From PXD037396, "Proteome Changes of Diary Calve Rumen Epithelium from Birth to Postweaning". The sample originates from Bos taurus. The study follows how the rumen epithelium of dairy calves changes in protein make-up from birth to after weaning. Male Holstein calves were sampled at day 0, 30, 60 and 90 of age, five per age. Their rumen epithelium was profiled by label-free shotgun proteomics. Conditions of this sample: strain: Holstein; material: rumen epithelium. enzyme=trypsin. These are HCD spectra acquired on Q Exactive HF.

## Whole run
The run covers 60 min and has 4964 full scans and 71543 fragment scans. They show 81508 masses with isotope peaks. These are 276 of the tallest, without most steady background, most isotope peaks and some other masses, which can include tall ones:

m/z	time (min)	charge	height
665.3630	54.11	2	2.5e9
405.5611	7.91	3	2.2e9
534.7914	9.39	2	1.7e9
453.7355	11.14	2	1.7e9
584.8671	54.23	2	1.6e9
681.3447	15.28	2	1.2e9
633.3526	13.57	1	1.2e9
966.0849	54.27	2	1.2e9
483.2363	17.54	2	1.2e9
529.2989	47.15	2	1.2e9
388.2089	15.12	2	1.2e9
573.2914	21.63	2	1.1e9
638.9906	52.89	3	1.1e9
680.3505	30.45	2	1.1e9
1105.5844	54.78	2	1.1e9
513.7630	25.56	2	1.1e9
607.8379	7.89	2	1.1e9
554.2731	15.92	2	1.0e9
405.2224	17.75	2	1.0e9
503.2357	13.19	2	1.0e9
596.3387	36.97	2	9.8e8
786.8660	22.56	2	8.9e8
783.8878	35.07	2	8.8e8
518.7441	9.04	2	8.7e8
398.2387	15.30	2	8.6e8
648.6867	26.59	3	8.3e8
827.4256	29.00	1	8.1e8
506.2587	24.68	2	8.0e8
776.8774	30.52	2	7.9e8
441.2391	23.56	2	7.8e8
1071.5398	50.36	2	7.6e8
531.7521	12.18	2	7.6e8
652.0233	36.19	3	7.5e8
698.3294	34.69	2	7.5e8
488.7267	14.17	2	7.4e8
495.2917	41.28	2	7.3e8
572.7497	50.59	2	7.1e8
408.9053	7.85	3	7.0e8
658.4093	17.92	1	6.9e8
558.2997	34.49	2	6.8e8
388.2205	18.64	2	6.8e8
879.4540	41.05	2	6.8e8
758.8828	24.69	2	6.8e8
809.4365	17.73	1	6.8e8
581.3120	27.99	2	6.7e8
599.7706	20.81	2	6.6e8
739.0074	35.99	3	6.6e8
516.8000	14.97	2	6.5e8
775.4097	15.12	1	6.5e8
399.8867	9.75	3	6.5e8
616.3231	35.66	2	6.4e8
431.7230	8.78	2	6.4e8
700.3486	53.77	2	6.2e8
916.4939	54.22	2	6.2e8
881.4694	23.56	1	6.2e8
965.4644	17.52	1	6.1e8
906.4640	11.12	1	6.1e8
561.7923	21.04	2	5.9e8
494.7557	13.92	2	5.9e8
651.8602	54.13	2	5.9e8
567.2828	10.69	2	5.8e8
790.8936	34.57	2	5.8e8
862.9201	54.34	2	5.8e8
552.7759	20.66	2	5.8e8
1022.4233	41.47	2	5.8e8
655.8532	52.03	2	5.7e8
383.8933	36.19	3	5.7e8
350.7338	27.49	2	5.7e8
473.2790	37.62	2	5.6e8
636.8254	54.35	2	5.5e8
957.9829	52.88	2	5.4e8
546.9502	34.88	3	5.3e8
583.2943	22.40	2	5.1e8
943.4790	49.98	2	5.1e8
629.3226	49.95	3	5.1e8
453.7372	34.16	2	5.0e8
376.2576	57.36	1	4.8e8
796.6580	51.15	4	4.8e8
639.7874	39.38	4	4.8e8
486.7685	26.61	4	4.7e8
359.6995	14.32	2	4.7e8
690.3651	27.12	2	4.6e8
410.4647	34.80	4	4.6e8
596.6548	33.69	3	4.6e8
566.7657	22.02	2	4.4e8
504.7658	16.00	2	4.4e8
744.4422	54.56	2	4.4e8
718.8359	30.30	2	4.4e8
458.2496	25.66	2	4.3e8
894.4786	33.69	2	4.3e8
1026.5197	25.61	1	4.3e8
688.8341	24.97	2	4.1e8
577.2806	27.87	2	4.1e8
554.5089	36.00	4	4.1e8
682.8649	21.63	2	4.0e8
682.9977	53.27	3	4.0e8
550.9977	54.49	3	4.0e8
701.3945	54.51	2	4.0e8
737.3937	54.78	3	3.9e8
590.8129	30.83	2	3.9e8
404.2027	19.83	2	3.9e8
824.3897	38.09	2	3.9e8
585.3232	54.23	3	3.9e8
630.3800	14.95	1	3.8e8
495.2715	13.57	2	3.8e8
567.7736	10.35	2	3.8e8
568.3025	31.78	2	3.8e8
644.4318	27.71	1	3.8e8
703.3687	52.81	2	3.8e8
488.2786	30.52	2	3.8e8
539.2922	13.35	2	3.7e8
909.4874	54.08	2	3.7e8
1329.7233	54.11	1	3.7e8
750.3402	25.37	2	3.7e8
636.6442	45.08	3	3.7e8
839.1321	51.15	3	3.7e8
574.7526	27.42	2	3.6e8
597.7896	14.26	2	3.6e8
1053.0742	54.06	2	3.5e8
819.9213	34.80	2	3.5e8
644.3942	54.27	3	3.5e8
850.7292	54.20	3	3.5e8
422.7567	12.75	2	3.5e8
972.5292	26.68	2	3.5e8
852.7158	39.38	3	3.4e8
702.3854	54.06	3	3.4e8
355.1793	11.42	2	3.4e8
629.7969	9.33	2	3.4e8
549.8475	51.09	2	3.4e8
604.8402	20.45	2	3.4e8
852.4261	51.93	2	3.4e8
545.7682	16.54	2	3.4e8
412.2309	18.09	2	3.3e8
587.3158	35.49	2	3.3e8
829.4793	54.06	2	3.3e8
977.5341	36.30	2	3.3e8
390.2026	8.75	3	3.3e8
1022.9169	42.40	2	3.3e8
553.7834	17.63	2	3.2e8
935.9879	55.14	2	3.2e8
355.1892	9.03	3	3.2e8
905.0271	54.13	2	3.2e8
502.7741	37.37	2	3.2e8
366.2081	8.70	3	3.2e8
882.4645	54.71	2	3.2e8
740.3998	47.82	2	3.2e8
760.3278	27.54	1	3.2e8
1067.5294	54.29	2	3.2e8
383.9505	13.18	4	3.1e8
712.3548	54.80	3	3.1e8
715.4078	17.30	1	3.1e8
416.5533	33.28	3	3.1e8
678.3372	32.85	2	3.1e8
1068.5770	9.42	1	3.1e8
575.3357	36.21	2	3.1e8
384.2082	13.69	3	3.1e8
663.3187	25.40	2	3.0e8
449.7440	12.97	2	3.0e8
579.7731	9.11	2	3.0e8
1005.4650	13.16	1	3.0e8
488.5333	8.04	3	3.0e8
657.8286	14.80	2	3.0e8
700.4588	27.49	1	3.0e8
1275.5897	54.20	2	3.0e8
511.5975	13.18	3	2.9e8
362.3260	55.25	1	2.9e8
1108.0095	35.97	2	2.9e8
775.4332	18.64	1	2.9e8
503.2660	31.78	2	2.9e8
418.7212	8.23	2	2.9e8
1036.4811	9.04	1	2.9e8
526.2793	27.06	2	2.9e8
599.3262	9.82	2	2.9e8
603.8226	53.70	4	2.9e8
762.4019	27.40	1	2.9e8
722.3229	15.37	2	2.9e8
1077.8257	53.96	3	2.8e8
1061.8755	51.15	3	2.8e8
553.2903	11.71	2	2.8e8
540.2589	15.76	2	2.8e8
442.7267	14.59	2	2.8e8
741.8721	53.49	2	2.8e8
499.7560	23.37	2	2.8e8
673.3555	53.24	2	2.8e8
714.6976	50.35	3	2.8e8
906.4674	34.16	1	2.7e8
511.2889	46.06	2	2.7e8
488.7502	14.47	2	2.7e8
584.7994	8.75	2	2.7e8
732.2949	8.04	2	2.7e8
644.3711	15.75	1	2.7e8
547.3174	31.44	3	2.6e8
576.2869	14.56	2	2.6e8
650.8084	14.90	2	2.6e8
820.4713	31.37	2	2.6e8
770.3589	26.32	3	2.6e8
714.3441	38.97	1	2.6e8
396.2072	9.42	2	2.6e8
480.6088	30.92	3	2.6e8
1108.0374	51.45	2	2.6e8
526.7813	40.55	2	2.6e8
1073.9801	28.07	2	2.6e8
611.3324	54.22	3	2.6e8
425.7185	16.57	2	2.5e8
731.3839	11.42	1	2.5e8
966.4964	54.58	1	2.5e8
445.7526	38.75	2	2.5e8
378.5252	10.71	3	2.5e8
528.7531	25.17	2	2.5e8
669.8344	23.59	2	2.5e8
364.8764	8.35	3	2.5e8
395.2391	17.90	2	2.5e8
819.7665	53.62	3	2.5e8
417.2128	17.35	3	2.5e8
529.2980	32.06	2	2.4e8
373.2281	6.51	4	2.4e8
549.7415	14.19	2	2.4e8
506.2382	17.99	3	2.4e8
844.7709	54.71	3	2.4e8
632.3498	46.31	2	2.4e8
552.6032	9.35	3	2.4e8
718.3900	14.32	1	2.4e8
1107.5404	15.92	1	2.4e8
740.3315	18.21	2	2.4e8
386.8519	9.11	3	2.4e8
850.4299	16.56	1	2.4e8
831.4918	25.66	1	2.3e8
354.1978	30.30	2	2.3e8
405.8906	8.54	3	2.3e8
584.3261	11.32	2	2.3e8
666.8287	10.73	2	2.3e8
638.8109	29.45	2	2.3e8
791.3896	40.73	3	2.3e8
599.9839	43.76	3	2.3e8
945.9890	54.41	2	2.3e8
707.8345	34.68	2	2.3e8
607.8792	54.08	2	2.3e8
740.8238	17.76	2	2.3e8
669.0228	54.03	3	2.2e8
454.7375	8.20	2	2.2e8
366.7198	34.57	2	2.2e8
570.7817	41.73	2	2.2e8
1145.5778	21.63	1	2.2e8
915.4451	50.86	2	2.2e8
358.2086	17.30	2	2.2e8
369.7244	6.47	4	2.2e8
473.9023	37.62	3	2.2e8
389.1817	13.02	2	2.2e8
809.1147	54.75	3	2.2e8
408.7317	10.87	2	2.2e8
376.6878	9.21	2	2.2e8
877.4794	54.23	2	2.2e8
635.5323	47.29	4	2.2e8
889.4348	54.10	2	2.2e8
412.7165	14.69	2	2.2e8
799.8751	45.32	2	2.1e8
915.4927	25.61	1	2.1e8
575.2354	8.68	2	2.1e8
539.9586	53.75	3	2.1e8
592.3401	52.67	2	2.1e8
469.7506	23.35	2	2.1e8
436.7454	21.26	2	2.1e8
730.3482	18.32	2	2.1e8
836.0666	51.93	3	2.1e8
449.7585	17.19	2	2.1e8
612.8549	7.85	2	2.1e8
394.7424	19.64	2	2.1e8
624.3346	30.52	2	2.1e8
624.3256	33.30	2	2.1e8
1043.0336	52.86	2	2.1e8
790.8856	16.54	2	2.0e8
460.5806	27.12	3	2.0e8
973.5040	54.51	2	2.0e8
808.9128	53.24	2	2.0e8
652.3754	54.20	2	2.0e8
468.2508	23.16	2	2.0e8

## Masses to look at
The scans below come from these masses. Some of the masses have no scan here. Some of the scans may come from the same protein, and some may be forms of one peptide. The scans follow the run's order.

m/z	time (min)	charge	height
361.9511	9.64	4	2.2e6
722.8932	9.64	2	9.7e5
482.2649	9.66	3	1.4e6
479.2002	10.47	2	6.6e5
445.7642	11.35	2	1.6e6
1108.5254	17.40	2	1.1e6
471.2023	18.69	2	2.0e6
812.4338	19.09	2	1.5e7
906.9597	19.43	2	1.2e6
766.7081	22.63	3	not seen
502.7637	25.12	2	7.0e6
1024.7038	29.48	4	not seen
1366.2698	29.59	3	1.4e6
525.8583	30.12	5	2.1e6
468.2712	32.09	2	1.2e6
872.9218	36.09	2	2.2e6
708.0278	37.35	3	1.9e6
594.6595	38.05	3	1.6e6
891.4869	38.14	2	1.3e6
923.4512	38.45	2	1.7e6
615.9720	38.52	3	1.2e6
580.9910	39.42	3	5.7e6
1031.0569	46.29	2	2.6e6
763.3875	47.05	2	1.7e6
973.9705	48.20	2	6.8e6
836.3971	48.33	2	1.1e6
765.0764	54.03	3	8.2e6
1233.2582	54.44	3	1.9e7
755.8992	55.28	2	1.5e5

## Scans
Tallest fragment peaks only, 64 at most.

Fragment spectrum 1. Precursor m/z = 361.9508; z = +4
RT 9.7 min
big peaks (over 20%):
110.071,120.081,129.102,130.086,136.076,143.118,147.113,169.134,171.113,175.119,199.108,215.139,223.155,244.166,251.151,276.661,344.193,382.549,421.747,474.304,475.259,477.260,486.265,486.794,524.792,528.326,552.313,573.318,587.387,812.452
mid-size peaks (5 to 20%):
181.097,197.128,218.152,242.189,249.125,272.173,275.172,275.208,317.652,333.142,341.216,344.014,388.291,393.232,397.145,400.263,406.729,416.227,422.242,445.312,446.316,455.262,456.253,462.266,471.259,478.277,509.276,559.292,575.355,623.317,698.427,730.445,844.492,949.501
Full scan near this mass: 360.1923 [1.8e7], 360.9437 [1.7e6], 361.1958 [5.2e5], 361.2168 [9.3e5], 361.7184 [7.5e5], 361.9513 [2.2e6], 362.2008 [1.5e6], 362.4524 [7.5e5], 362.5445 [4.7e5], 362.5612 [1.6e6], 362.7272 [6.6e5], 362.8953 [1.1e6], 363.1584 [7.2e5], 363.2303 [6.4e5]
Assignment: TPTPVHFRPHGAK (0.99)
From: Large ribosomal subunit protein bL28m (MRPL28, Q2HJJ1)
Marked peaks: 147.113 (y(1)), 218.152 (y(2)), 275.172 (y(3)), 509.276 (y(5)), 812.452 (y(7)), 406.729 (y(7)++), 949.501 (y(8)), 475.259 (y(8)++), 524.792 (y(9)++), 573.318 (y(10)++), 382.549 (y(10)+++), 416.227 (y(11)+++), 199.108 (b(2)), 129.102 (y(1)-H2O), 130.086 (y(1)-NH3), 181.097 (b(2)-H2O), 171.113 (a(2)), 110.071 (imm H), 120.081 (imm F)

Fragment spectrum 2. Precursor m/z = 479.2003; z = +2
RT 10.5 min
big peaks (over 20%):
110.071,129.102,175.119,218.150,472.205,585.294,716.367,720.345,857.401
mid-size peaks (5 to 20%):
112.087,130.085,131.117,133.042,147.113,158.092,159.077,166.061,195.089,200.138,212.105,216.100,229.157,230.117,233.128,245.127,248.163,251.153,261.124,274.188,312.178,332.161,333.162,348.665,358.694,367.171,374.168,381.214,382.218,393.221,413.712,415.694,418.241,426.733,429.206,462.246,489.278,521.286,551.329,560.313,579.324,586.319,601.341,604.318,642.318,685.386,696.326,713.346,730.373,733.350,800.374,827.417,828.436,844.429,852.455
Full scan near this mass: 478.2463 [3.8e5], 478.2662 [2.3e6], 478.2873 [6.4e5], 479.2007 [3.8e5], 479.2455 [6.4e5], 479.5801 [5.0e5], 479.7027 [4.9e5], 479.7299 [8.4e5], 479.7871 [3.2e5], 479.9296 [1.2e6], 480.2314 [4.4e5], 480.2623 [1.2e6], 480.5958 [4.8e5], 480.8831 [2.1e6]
Assignment: C[Carbamidomethyl]EM[Oxidation]QAFR (0.90)
From: Interleukin-1 receptor antagonist protein (IL1RN, O77482)
Marked peaks: 175.119 (y(1)), 393.221 (y(3)), 521.286 (y(4)), 158.092 (y(1)-NH3), 604.318 (y(5)-CH4SO), 133.042 (a(1)), 112.087 (imm R-NH3)

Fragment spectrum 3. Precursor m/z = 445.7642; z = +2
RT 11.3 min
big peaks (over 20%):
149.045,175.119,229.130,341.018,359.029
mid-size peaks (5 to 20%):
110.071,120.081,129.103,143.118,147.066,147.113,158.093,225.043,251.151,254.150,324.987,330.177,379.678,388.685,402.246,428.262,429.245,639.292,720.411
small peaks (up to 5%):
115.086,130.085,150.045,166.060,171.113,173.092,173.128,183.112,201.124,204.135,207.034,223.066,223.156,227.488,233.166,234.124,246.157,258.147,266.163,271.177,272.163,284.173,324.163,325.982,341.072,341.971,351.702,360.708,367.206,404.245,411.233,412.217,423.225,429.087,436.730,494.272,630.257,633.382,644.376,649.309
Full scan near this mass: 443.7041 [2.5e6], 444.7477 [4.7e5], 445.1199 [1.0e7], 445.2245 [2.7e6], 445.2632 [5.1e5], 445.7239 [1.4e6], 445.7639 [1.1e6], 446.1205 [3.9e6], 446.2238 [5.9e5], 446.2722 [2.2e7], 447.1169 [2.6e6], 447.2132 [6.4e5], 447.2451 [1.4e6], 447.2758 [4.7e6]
Assignment: AVSHVIHK (0.40)
From: Endopin 2B (Q5J801), if the peptide is right
Marked peaks: 147.113 (y(1)), 284.173 (y(2)), 633.382 (y(5)), 720.411 (y(6)), 360.708 (y(6)++), 171.113 (b(2)), 258.147 (b(3)), 494.272 (b(5)), 129.103 (y(1)-H2O), 130.085 (y(1)-NH3), 266.163 (y(2)-H2O), 351.702 (y(6)-H2O++), 143.118 (a(2)), 110.071 (imm H)

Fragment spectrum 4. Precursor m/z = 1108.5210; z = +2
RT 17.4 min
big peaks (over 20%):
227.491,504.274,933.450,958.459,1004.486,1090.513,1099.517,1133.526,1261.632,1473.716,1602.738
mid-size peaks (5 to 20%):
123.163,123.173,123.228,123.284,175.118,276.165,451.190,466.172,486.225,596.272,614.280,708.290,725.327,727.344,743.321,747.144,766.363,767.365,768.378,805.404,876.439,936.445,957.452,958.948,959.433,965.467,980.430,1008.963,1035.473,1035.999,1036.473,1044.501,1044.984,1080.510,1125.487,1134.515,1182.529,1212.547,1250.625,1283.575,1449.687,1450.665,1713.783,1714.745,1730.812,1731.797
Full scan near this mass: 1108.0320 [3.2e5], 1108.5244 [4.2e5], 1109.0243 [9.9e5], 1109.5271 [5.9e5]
Assignment: GAATGQQEPDKEAGASVDEVTR (0.99)
From: Methionine aminopeptidase 2 (METAP2, Q3ZC89)
Marked peaks: 175.118 (y(1)), 276.165 (y(2)), 504.274 (y(4)), 805.404 (y(7)), 876.439 (y(8)), 933.450 (y(9)), 1004.486 (y(10)), 1133.526 (y(11)), 1261.632 (y(12)), 1473.716 (y(14)), 1602.738 (y(15)), 1730.812 (y(16)), 958.459 (y(18)++), 1008.963 (y(19)++), 1044.501 (y(20)++), 486.225 (b(6)), 614.280 (b(7)), 743.321 (b(8)), 1212.547 (b(12)), 1283.575 (b(13)), 1713.783 (y(16)-NH3), 1035.473 (y(20)-H2O++), 1035.999 (y(20)-NH3++), 596.272 (b(7)-H2O), 725.327 (b(8)-H2O), 1099.517 (p-H2O++)

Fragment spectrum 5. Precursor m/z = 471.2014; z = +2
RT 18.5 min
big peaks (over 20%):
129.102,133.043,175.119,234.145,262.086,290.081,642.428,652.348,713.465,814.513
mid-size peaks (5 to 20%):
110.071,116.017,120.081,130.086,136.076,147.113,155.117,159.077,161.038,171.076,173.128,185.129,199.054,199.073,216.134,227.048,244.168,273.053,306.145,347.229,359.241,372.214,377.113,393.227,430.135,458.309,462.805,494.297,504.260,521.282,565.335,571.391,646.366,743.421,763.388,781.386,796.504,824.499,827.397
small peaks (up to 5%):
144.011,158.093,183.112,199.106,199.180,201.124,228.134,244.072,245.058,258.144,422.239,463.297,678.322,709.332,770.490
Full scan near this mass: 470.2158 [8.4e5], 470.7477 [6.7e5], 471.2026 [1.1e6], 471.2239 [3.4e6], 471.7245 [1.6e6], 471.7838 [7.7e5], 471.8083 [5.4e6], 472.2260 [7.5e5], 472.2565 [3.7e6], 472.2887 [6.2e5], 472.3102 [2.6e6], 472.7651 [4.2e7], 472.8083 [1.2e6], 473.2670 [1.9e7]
Relative to scan 2, the neutral mass is about 16.00 Da lighter. Recurring here: that scan's y(1), y(3) and y(4).
Assignment: C[Carbamidomethyl]EMQAFR (0.90)
From: Interleukin-1 receptor antagonist protein (IL1RN, O77482)
Marked peaks: 175.119 (y(1)), 393.227 (y(3)), 521.282 (y(4)), 290.081 (b(2)), 158.093 (y(1)-NH3), 504.260 (y(4)-NH3), 133.043 (a(1)), 262.086 (a(2)), 120.081 (imm F)
Further peaks fit a co-eluting peptide: C[Carbamidomethyl]ESAFLSK, charge 2, m/z 471.22; its peaks: 147.113 (y(1)), 234.145 (y(2)), 347.229 (y(3)), 377.113 (b(3)), 494.297 (y(4)), 565.335 (y(5))

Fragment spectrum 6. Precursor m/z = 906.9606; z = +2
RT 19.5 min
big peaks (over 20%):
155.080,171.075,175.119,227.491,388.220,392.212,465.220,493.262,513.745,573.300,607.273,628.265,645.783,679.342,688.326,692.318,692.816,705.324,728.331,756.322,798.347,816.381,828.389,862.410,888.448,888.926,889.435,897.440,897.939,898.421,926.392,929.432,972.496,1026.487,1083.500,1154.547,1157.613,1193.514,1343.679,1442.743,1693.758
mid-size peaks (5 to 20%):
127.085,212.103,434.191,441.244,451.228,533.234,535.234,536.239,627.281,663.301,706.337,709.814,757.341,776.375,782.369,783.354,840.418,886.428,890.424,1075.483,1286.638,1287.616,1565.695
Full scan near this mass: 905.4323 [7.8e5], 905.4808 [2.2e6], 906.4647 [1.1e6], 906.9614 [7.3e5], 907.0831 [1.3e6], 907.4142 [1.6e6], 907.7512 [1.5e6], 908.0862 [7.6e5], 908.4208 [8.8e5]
Assignment: GPGSAVGEGKPVLTEEER isolated at M+1 (0.99)
From: UBX domain-containing protein 1 (UBXN1, Q32KW2)
Marked peaks: 175.119 (y(1)), 663.301 (y(5)), 776.375 (y(6)), 972.496 (y(8)), 1157.613 (y(10)), 1286.638 (y(11)), 1343.679 (y(12)), 1442.743 (y(13)), 155.080 (b(2)), 212.103 (b(3)), 840.418 (b(10)), 451.228 (b(6)-H2O), 127.085 (a(2)), 897.440 (p-H2O++), 897.939 (p-NH3++)

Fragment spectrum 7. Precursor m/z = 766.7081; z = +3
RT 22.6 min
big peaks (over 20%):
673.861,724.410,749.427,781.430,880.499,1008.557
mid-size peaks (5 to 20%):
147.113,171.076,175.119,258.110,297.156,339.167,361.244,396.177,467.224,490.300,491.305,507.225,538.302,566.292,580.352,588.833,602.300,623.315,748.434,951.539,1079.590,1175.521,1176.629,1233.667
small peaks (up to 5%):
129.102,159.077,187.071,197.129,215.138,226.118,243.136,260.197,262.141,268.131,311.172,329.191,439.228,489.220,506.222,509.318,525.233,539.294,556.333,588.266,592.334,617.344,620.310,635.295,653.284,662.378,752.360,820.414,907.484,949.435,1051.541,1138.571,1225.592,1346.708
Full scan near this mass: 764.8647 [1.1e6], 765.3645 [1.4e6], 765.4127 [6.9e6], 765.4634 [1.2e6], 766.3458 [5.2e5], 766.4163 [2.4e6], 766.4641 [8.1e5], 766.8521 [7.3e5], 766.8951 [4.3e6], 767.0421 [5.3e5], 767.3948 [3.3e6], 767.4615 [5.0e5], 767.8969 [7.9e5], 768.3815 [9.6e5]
Assignment: ASASSGAQVGGSISSGSSASSVTVTR (0.90)
From: Prelamin-A/C (LMNA, A0AAA9SIS5)
Marked peaks: 175.119 (y(1)), 662.378 (y(6)), 749.427 (y(7)), 907.484 (y(9)), 1051.541 (y(11)), 1138.571 (y(12)), 1225.592 (y(13)), 159.077 (b(2))

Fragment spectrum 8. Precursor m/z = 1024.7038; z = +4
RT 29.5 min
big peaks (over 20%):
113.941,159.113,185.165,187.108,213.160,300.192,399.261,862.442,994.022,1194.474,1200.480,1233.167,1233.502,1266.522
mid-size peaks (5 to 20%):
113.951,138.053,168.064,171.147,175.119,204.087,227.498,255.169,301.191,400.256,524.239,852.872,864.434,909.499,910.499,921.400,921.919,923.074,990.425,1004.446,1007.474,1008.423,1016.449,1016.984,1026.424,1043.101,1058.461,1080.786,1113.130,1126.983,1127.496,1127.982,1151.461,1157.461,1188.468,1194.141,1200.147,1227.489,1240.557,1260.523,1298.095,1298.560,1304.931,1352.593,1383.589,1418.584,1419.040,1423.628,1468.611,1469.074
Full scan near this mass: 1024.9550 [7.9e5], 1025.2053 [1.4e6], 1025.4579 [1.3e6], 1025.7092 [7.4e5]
Assignment: SVIVVEDDNDEDGDDLLHHHHGSHAGSSSGDPAEYNLR (0.90)
From: Prelamin-A/C (LMNA, A0AAA9SIS5)
Marked peaks: 175.119 (y(1)), 862.442 (y(7)), 1352.593 (y(13)), 1423.628 (y(14)), 852.872 (y(17)++), 921.400 (y(18)++), 1058.461 (y(20)++), 1126.983 (y(21)++), 1383.589 (y(26)++), 1200.147 (y(33)+++), 1233.167 (y(34)+++), 187.108 (b(2)), 300.192 (b(3)), 399.261 (b(4)), 1127.982 (b(20)++), 159.113 (a(2)), 185.165 (int VI-CO), 213.160 (int VI), 1200.480 (y(33)+++ M+1), 1233.502 (y(34)+++ M+1)

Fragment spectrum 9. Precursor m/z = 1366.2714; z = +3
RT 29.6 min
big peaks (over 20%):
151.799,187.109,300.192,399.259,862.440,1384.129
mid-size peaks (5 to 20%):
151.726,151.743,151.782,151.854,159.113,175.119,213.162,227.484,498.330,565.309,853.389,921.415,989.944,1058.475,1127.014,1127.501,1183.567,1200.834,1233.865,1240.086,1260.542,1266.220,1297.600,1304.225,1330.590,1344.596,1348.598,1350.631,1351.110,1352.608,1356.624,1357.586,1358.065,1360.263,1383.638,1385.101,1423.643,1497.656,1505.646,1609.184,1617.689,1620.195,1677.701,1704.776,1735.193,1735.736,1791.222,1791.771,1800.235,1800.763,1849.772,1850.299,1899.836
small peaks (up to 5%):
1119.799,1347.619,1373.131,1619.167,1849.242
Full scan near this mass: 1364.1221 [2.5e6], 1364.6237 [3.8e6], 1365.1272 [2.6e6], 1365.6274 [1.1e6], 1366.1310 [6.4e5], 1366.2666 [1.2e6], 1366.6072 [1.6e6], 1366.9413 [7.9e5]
Assignment: SVIVVEDDNDEDGDDLLHHHHGSHAGSSSGDPAEYNLR isolated at M+1 (0.95)
From: Prelamin-A/C (LMNA, A0AAA9SIS5)
Marked peaks: 175.119 (y(1)), 565.309 (y(4)), 862.440 (y(7)), 1352.608 (y(13)), 1423.643 (y(14)), 1704.776 (y(17)), 921.415 (y(18)++), 989.944 (y(19)++), 1058.475 (y(20)++), 1127.014 (y(21)++), 1240.086 (y(23)++), 1297.600 (y(24)++), 1383.638 (y(26)++), 1505.646 (y(28)++), 1620.195 (y(30)++), 1677.701 (y(31)++), 187.109 (b(2)), 300.192 (b(3)), 399.259 (b(4)), 498.330 (b(5)), 1617.689 (b(31)++), 1791.222 (y(33)-NH3++), 1609.184 (b(31)-NH3++), 159.113 (a(2)), 1360.263 (p-NH3+++), 213.162 (int VI), 1384.129 (y(26)++ M+1)

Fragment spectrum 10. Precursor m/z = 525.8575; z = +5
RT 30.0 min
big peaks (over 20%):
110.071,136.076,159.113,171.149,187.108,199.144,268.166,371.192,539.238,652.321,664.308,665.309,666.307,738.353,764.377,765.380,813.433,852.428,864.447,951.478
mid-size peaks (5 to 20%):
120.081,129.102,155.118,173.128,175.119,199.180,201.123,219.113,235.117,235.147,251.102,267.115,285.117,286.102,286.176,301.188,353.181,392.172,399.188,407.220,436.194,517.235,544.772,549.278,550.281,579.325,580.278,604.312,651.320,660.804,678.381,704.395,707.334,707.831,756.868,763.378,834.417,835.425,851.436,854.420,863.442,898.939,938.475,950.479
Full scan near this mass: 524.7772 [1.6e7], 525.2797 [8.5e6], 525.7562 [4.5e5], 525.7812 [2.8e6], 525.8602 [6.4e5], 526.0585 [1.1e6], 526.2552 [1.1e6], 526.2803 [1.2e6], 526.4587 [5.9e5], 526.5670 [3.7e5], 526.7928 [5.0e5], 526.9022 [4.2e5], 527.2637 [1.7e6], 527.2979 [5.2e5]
Assignment: VYMGHGGKPWVSDFNHPHYLAGR (0.90)
From: Cytosolic non-specific dipeptidase (CNDP2, Q3ZC84)
Marked peaks: 175.119 (y(1)), 579.325 (y(5)), 813.433 (y(7)), 407.220 (y(7)++), 707.334 (y(12)++), 756.868 (y(13)++), 707.831 (b(13)++), 110.071 (imm H), 120.081 (imm F), 136.076 (imm Y)

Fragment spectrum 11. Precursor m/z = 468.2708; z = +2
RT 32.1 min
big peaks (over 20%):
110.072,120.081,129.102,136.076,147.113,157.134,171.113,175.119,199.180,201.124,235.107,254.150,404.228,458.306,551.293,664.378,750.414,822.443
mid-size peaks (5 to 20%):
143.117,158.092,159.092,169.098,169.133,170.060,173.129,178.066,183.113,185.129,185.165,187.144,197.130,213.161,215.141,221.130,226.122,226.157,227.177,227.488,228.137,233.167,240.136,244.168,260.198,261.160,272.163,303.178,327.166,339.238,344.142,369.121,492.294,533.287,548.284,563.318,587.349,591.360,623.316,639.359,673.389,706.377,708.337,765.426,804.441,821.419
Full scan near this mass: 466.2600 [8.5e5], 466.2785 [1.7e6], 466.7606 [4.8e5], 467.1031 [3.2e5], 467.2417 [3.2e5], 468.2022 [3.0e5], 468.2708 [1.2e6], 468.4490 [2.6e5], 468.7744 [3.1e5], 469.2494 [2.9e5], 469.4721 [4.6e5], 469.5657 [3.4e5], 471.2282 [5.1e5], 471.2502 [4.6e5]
Assignment: LGTLFTAGR (0.99)
From: Crystallin beta-gamma domain containing 1 (CRYBG1, A0A3Q1MCW7)
Marked peaks: 175.119 (y(1)), 303.178 (y(3)), 404.228 (y(4)), 551.293 (y(5)), 664.378 (y(6)), 765.426 (y(7)), 822.443 (y(8)), 171.113 (b(2)), 272.163 (b(3)), 158.092 (y(1)-NH3), 533.287 (y(5)-H2O), 804.441 (y(8)-H2O), 254.150 (b(3)-H2O), 143.117 (a(2)), 244.168 (a(3)), 120.081 (imm F)

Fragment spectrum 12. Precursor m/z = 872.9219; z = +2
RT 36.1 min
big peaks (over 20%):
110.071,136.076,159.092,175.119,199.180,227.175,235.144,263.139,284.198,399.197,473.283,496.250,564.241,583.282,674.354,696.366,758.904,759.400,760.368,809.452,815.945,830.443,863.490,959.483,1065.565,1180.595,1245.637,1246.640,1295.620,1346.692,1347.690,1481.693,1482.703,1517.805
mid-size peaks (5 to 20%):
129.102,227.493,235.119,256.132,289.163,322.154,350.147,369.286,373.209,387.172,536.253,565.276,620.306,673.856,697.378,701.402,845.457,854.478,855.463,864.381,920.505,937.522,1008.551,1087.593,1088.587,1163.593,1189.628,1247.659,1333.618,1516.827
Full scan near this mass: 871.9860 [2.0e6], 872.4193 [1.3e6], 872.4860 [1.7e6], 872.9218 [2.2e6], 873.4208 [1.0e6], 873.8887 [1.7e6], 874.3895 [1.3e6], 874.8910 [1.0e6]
Assignment: VYWENGAQITSPHDK (0.90)
From: PGM2L1 protein (PGM2L1, A5PKH8)
Marked peaks: 399.197 (y(3)), 496.250 (y(4)), 583.282 (y(5)), 1482.703 (y(13)), 263.139 (b(2)), 129.102 (y(1)-H2O), 565.276 (y(5)-H2O), 235.144 (a(2)), 350.147 (int PHD), 110.071 (imm H), 136.076 (imm Y), 159.092 (imm W)
Further peaks fit a co-eluting peptide: LIGLTGTKEEIDQVAR, charge 2, m/z 871.99; its peaks: 175.119 (y(1)), 227.175 (b(2)), 284.198 (b(3)), 473.283 (y(4)), 959.483 (y(8)), 1245.637 (y(11)), 1346.692 (y(12))

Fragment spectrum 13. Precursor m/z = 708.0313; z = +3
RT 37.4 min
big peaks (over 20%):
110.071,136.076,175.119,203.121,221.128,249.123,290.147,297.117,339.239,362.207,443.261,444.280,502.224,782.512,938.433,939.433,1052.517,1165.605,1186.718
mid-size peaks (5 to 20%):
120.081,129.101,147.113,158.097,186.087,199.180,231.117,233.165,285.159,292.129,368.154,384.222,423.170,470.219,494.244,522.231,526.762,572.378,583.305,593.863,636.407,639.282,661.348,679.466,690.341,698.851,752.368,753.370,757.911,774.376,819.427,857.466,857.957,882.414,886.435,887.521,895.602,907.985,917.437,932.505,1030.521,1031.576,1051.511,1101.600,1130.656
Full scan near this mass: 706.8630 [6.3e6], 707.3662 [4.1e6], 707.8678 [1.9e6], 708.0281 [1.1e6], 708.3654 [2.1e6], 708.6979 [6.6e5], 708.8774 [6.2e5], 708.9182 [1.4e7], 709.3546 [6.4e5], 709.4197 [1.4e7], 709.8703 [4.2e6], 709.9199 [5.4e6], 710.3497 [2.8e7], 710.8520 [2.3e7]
Assignment: GSYTAQFEHTILLRPTC[Carbamidomethyl]K (0.90)
From: Methionine aminopeptidase 2 (METAP2, Q3ZC89)
Marked peaks: 147.113 (y(1)), 661.348 (y(5)), 887.521 (y(7)), 757.911 (y(12)++), 857.466 (y(14)++), 907.985 (y(15)++), 857.957 (b(15)++), 502.224 (b(9)-H2O++), 110.071 (imm H), 120.081 (imm F), 136.076 (imm Y)
Further peaks fit a co-eluting peptide: MVSGFIPLKPTVK, charge 2, m/z 708.92; its peaks: 231.117 (b(2)), 444.280 (y(4)), 572.378 (y(5)), 782.512 (y(7)), 895.602 (y(8)), 1186.718 (y(11))

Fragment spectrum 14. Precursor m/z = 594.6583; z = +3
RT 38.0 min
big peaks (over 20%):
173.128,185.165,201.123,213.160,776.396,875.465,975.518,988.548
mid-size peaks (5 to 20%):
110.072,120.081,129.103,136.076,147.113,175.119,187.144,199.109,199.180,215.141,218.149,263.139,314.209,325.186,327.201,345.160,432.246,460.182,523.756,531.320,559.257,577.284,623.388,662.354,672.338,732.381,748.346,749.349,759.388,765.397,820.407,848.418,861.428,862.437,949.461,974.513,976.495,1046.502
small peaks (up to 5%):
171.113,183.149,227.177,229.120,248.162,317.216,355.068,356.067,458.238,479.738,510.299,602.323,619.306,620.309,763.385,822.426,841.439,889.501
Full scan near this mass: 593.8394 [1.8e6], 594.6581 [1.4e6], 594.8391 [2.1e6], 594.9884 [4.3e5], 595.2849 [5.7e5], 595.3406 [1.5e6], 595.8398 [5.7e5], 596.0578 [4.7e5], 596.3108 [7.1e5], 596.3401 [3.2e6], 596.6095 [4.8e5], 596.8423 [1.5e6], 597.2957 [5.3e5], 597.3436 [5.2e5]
Assignment: GKIPNLLPEGSVDVDTK (0.90)
From: Uncharacterized protein (LOC281376, F1MG91)
Marked peaks: 147.113 (y(1)), 248.162 (y(2)), 577.284 (y(5)), 763.385 (y(7)), 820.407 (y(8)), 1046.502 (y(10)), 523.756 (y(10)++), 623.388 (b(6)), 129.103 (y(1)-H2O)
Further peaks fit a co-eluting peptide: TVIVNMVDVAK, charge 2, m/z 594.84; its peaks: 201.123 (b(2)), 218.149 (y(2)), 314.209 (b(3)), 432.246 (y(4)), 662.354 (y(6)), 776.396 (y(7)), 875.465 (y(8)), 988.548 (y(9))

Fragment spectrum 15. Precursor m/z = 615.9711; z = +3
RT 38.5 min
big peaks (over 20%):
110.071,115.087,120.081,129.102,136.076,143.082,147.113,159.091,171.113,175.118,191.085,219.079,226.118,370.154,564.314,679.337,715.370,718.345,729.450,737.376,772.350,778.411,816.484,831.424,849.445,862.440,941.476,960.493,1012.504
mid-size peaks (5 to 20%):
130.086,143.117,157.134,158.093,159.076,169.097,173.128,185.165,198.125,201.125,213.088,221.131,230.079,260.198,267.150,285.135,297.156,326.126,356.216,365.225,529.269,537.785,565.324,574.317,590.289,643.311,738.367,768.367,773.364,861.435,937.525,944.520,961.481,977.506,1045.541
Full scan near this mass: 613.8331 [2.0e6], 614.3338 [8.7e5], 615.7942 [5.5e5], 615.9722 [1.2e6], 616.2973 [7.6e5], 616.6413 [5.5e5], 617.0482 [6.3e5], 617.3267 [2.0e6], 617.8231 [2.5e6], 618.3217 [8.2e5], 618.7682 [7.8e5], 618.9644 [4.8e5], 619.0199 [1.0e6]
Assignment: KYYSTEPQAVDFLER (0.99)
From: Uncharacterized protein (LOC281376, F1MG91)
Marked peaks: 175.118 (y(1)), 564.314 (y(4)), 679.337 (y(5)), 778.411 (y(6)), 849.445 (y(7)), 977.506 (y(8)), 537.785 (y(9)++), 643.311 (b(5)), 772.350 (b(6)), 158.093 (y(1)-NH3), 831.424 (y(7)-H2O), 960.493 (y(8)-NH3), 529.269 (y(9)-NH3++), 297.156 (int PQA), 120.081 (imm F), 136.076 (imm Y)

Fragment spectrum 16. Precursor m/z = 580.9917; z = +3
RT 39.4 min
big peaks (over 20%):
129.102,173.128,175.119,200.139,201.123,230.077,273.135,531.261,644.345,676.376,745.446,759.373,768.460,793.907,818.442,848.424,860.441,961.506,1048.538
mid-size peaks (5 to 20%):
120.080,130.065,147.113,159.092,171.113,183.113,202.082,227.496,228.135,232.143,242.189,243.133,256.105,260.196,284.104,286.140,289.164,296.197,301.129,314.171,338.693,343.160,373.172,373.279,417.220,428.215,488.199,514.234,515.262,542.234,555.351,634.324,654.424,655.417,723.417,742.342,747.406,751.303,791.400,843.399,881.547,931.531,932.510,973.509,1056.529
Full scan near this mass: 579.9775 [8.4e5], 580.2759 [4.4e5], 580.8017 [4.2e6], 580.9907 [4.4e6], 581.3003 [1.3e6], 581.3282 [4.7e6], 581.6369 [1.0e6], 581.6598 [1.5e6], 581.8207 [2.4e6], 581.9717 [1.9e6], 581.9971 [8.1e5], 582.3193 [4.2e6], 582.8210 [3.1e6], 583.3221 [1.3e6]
Assignment: LKLEAVNITDLNQNR (0.99)
From: Interleukin-1 receptor antagonist protein (IL1RN, O77482)
Marked peaks: 175.119 (y(1)), 289.164 (y(2)), 417.220 (y(3)), 531.261 (y(4)), 644.345 (y(5)), 759.373 (y(6)), 973.509 (y(8)), 242.189 (b(2)), 555.351 (b(5)), 654.424 (b(6)), 768.460 (b(7)), 881.547 (b(8)), 514.234 (y(4)-NH3), 742.342 (y(6)-NH3), 843.399 (y(7)-NH3), 314.171 (int LEA)
Further peaks fit a co-eluting peptide: NDIAINELMK, charge 2, m/z 580.80; its peaks: 147.113 (y(1)), 230.077 (b(2)), 343.160 (b(3)), 634.324 (y(5)), 747.406 (y(6)), 818.442 (y(7)), 931.531 (y(8))

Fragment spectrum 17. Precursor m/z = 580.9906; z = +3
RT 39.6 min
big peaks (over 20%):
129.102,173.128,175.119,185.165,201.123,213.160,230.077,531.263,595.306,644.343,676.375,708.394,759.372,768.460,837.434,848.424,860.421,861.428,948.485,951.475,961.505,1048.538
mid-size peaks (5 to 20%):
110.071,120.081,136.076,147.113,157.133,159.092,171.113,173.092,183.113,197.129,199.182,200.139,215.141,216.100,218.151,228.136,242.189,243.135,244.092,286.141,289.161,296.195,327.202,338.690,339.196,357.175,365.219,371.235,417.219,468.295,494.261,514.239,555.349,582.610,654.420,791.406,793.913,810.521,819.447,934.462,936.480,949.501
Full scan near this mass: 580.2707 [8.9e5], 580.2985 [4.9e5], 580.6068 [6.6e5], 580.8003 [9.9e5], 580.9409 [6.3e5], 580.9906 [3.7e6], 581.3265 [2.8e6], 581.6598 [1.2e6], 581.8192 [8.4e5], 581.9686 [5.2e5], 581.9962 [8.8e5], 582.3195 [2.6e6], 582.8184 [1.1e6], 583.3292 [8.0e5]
The same precursor as scan 16 and at about the same time. The peaks in common include scan 16's b(6), b(7), y(1), y(2), y(3), y(4), y(5) and y(6).
Assignment: LKLEAVNITDLNQNR (0.99)
From: Interleukin-1 receptor antagonist protein (IL1RN, O77482)
Marked peaks: 175.119 (y(1)), 289.161 (y(2)), 417.219 (y(3)), 531.263 (y(4)), 644.343 (y(5)), 759.372 (y(6)), 860.421 (y(7)), 242.189 (b(2)), 555.349 (b(5)), 654.420 (b(6)), 768.460 (b(7)), 514.239 (y(4)-NH3), 327.202 (int VNI), 861.428 (y(7) M+1)

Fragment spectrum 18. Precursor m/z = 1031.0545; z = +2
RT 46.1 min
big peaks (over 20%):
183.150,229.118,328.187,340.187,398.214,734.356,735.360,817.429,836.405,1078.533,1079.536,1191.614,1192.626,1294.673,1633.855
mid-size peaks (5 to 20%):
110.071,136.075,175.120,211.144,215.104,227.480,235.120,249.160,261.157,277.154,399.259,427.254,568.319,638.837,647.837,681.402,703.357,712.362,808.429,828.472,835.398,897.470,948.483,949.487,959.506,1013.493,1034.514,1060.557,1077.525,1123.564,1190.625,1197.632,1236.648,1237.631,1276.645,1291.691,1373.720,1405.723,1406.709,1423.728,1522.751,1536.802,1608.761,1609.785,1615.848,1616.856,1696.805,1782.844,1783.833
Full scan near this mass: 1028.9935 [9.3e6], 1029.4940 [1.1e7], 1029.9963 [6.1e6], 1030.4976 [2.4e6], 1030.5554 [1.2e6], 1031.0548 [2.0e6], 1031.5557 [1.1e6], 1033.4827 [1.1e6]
Assignment: IDVVPIEPHTMFLGIHGGK isolated at M+1 (0.99)
From: Interleukin-1 receptor antagonist protein (IL1RN, O77482)
Marked peaks: 261.157 (y(3)), 398.214 (y(4)), 568.319 (y(6)), 681.402 (y(7)), 828.472 (y(8)), 959.506 (y(9)), 1060.557 (y(10)), 1197.632 (y(11)), 1294.673 (y(12)), 647.837 (y(12)++), 1423.728 (y(13)), 712.362 (y(13)++), 1536.802 (y(14)), 1633.855 (y(15)), 817.429 (y(15)++), 229.118 (b(2)), 328.187 (b(3)), 427.254 (b(4)), 1276.645 (y(12)-H2O), 638.837 (y(12)-H2O++), 1405.723 (y(13)-H2O), 703.357 (y(13)-H2O++), 1615.848 (y(15)-H2O), 808.429 (y(15)-H2O++), 948.483 (b(18)-H2O++), 399.259 (a(4)), 183.150 (int PI-CO), 211.144 (int PI), 215.104 (int DV), 235.120 (int PH), 340.187 (int PIE), 110.071 (imm H), 1616.856 (y(15)-H2O M+1)

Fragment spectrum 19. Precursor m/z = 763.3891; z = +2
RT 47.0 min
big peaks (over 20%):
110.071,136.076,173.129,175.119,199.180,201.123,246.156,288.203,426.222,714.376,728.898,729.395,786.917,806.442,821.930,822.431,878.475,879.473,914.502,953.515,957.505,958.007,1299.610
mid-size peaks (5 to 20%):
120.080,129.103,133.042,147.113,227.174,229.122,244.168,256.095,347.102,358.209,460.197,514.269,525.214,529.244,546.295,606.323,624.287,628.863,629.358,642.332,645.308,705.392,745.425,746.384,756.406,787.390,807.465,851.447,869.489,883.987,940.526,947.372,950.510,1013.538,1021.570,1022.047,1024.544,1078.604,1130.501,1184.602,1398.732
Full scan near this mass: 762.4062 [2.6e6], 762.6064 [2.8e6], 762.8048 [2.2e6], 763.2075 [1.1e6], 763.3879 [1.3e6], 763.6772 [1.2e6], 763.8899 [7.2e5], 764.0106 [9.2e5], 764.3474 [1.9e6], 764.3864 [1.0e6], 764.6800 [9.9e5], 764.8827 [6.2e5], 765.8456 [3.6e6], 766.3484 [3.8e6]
Assignment: IIDC[Carbamidomethyl]AFTVTFNPK (0.99)
From: Methionine aminopeptidase 2 (METAP2, Q3ZC89)
Marked peaks: 147.113 (y(1)), 244.168 (y(2)), 358.209 (y(3)), 606.323 (y(5)), 705.392 (y(6)), 806.442 (y(7)), 953.515 (y(8)), 1024.544 (y(9)), 1299.610 (y(11)), 227.174 (b(2)), 129.103 (y(1)-H2O), 199.180 (a(2)), 120.080 (imm F), 133.042 (imm C(cam))
Further peaks fit a co-eluting peptide: SWHNVYC[Carbamidomethyl]VINNQEMGFYK, charge 3, m/z 763.68; its peaks: 514.269 (y(4)), 624.287 (b(5)), 645.308 (y(5)), 1130.501 (y(9))

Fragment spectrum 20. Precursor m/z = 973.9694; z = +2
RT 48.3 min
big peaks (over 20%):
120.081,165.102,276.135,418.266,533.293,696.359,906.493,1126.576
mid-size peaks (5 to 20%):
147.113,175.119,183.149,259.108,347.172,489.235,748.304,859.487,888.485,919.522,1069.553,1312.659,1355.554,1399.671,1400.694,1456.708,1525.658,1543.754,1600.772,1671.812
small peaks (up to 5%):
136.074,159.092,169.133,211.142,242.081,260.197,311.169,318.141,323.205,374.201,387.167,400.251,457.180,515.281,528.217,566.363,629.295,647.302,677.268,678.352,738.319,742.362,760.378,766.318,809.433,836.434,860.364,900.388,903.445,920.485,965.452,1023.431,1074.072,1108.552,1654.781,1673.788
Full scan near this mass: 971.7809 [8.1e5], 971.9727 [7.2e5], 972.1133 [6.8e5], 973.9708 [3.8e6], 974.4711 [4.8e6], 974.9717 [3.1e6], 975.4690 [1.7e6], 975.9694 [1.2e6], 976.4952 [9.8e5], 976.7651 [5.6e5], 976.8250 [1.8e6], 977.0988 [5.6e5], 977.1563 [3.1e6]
Assignment: no confident match

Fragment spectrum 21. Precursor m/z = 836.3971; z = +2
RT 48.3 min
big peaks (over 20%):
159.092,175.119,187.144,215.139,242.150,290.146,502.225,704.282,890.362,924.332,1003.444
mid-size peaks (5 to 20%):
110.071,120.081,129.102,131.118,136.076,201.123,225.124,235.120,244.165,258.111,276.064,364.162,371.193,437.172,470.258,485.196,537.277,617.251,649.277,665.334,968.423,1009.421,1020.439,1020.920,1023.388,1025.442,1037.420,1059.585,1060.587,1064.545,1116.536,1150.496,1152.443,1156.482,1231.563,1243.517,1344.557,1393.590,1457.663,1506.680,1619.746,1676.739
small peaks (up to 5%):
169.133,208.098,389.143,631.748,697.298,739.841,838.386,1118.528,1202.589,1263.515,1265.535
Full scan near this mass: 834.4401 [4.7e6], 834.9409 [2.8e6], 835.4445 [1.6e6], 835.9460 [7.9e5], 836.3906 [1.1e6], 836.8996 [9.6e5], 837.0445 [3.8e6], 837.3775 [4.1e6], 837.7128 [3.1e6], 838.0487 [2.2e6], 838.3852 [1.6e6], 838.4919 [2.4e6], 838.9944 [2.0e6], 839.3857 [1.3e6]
Assignment: TILTSMGMGDAFSQGR (0.99)
From: Uncharacterized protein (LOC281376, F1MG91)
Marked peaks: 175.119 (y(1)), 665.334 (y(6)), 968.423 (y(9)), 1025.442 (y(10)), 1156.482 (y(11)), 1243.517 (y(12)), 1344.557 (y(13)), 1457.663 (y(14)), 215.139 (b(2)), 187.144 (a(2)), 120.081 (imm F)
Further peaks fit a co-eluting peptide: LQEVPHEGPMC[Carbamidomethyl]DLLWSDPDDR, charge 3, m/z 837.05; its peaks: 242.150 (b(2)), 290.146 (y(2)), 371.193 (b(3)), 470.258 (b(4)), 502.225 (y(4)), 617.251 (y(5)), 704.282 (y(6)), 890.362 (y(7)), 1003.444 (y(8)), 1116.536 (y(9)), 1118.528 (b(10)), 1231.563 (y(10)), 1393.590 (b(12)), 1619.746 (b(14))

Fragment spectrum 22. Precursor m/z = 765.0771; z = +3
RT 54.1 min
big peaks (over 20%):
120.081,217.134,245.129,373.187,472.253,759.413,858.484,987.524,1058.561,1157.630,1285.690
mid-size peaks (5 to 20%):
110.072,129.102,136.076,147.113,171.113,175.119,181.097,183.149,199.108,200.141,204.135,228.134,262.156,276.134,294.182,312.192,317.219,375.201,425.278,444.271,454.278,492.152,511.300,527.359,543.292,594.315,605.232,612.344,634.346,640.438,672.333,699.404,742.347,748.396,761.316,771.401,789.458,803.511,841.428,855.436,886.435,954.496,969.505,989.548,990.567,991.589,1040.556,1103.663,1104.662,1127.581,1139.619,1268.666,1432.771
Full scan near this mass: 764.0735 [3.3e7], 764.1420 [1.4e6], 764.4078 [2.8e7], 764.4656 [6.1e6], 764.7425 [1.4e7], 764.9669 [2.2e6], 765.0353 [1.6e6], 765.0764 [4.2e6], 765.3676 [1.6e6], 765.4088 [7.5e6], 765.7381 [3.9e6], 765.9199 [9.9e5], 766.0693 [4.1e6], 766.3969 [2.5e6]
Assignment: LGRPVPSC[Carbamidomethyl]SIVGAISSYFVQR (0.35)
From: Xylulose kinase (XYLB, Q3SYZ6), if the peptide is right
Marked peaks: 175.119 (y(1)), 886.435 (y(7)), 1127.581 (y(10)), 171.113 (b(2)), 954.496 (b(9)), 612.344 (b(12)++), 987.524 (b(19)-NH3++), 759.413 (p-NH3+++), 120.081 (imm F), 136.076 (imm Y)

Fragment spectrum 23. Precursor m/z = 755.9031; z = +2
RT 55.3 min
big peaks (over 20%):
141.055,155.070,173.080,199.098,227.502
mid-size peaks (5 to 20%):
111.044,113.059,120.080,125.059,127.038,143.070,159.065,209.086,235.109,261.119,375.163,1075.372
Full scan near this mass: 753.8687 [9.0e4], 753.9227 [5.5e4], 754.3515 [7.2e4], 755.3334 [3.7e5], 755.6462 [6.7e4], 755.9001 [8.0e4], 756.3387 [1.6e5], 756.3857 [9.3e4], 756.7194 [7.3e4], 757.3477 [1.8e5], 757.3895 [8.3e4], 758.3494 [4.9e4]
Assignment: no confident match

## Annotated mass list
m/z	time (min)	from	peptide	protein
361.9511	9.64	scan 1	TPTPVHFRPHGAK	MRPL28
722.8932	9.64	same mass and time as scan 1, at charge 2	TPTPVHFRPHGAK	MRPL28
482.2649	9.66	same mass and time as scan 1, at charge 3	TPTPVHFRPHGAK	MRPL28
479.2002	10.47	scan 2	C[Carbamidomethyl]EM[Oxidation]QAFR	IL1RN
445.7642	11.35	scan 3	AVSHVIHK (only a guess)	Endopin 2B (Q5J801), if the peptide is right
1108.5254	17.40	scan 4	GAATGQQEPDKEAGASVDEVTR	METAP2
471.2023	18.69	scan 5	C[Carbamidomethyl]EMQAFR	IL1RN
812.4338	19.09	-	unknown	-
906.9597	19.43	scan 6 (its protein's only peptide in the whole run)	GPGSAVGEGKPVLTEEER isolated at M+1	UBXN1 (rests on one peptide)
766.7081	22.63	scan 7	ASASSGAQVGGSISSGSSASSVTVTR	LMNA
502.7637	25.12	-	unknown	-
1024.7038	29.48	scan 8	SVIVVEDDNDEDGDDLLHHHHGSHAGSSSGDPAEYNLR	LMNA
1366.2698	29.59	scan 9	SVIVVEDDNDEDGDDLLHHHHGSHAGSSSGDPAEYNLR isolated at M+1	LMNA
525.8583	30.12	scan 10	VYMGHGGKPWVSDFNHPHYLAGR	CNDP2
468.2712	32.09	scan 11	LGTLFTAGR	CRYBG1
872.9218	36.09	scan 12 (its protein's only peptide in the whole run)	VYWENGAQITSPHDK	PGM2L1 (rests on one peptide)
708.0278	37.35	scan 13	GSYTAQFEHTILLRPTC[Carbamidomethyl]K	METAP2
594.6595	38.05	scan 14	GKIPNLLPEGSVDVDTK	Uncharacterized protein (F1MG91)
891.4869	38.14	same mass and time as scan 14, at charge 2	GKIPNLLPEGSVDVDTK	Uncharacterized protein (F1MG91)
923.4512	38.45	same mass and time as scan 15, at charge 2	KYYSTEPQAVDFLER	Uncharacterized protein (F1MG91)
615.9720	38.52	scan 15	KYYSTEPQAVDFLER	Uncharacterized protein (F1MG91)
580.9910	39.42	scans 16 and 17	LKLEAVNITDLNQNR	IL1RN
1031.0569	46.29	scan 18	IDVVPIEPHTMFLGIHGGK isolated at M+1	IL1RN
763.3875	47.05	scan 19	IIDC[Carbamidomethyl]AFTVTFNPK	METAP2
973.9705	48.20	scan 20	unknown	-
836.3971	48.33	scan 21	TILTSMGMGDAFSQGR	Uncharacterized protein (F1MG91)
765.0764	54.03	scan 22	LGRPVPSC[Carbamidomethyl]SIVGAISSYFVQR (only a guess)	XYLB, if the peptide is right
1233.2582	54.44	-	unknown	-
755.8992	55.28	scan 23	unknown	-

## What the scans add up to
- Scans 2, 5, 16, 17 and 18: 3 peptides of Interleukin-1 receptor antagonist protein (IL1RN, O77482). These scans cover residues 31-37, 69-87 and 101-115 of its 174 residues.
- Scans 4, 13 and 19: 3 peptides of Methionine aminopeptidase 2 (METAP2, Q3ZC89). These scans cover residues 47-68, 259-271 and 451-468 of its 477 residues.
- Scans 7, 8 and 9: 2 peptides of Prelamin-A/C (LMNA, A0AAA9SIS5). These scans cover residues 546-583 and 599-624 of its 716 residues.
- Scans 14, 15 and 21: 3 peptides of Uncharacterized protein (LOC281376, F1MG91). These scans cover residues 148-162, 180-196 and 323-338 of its 416 residues.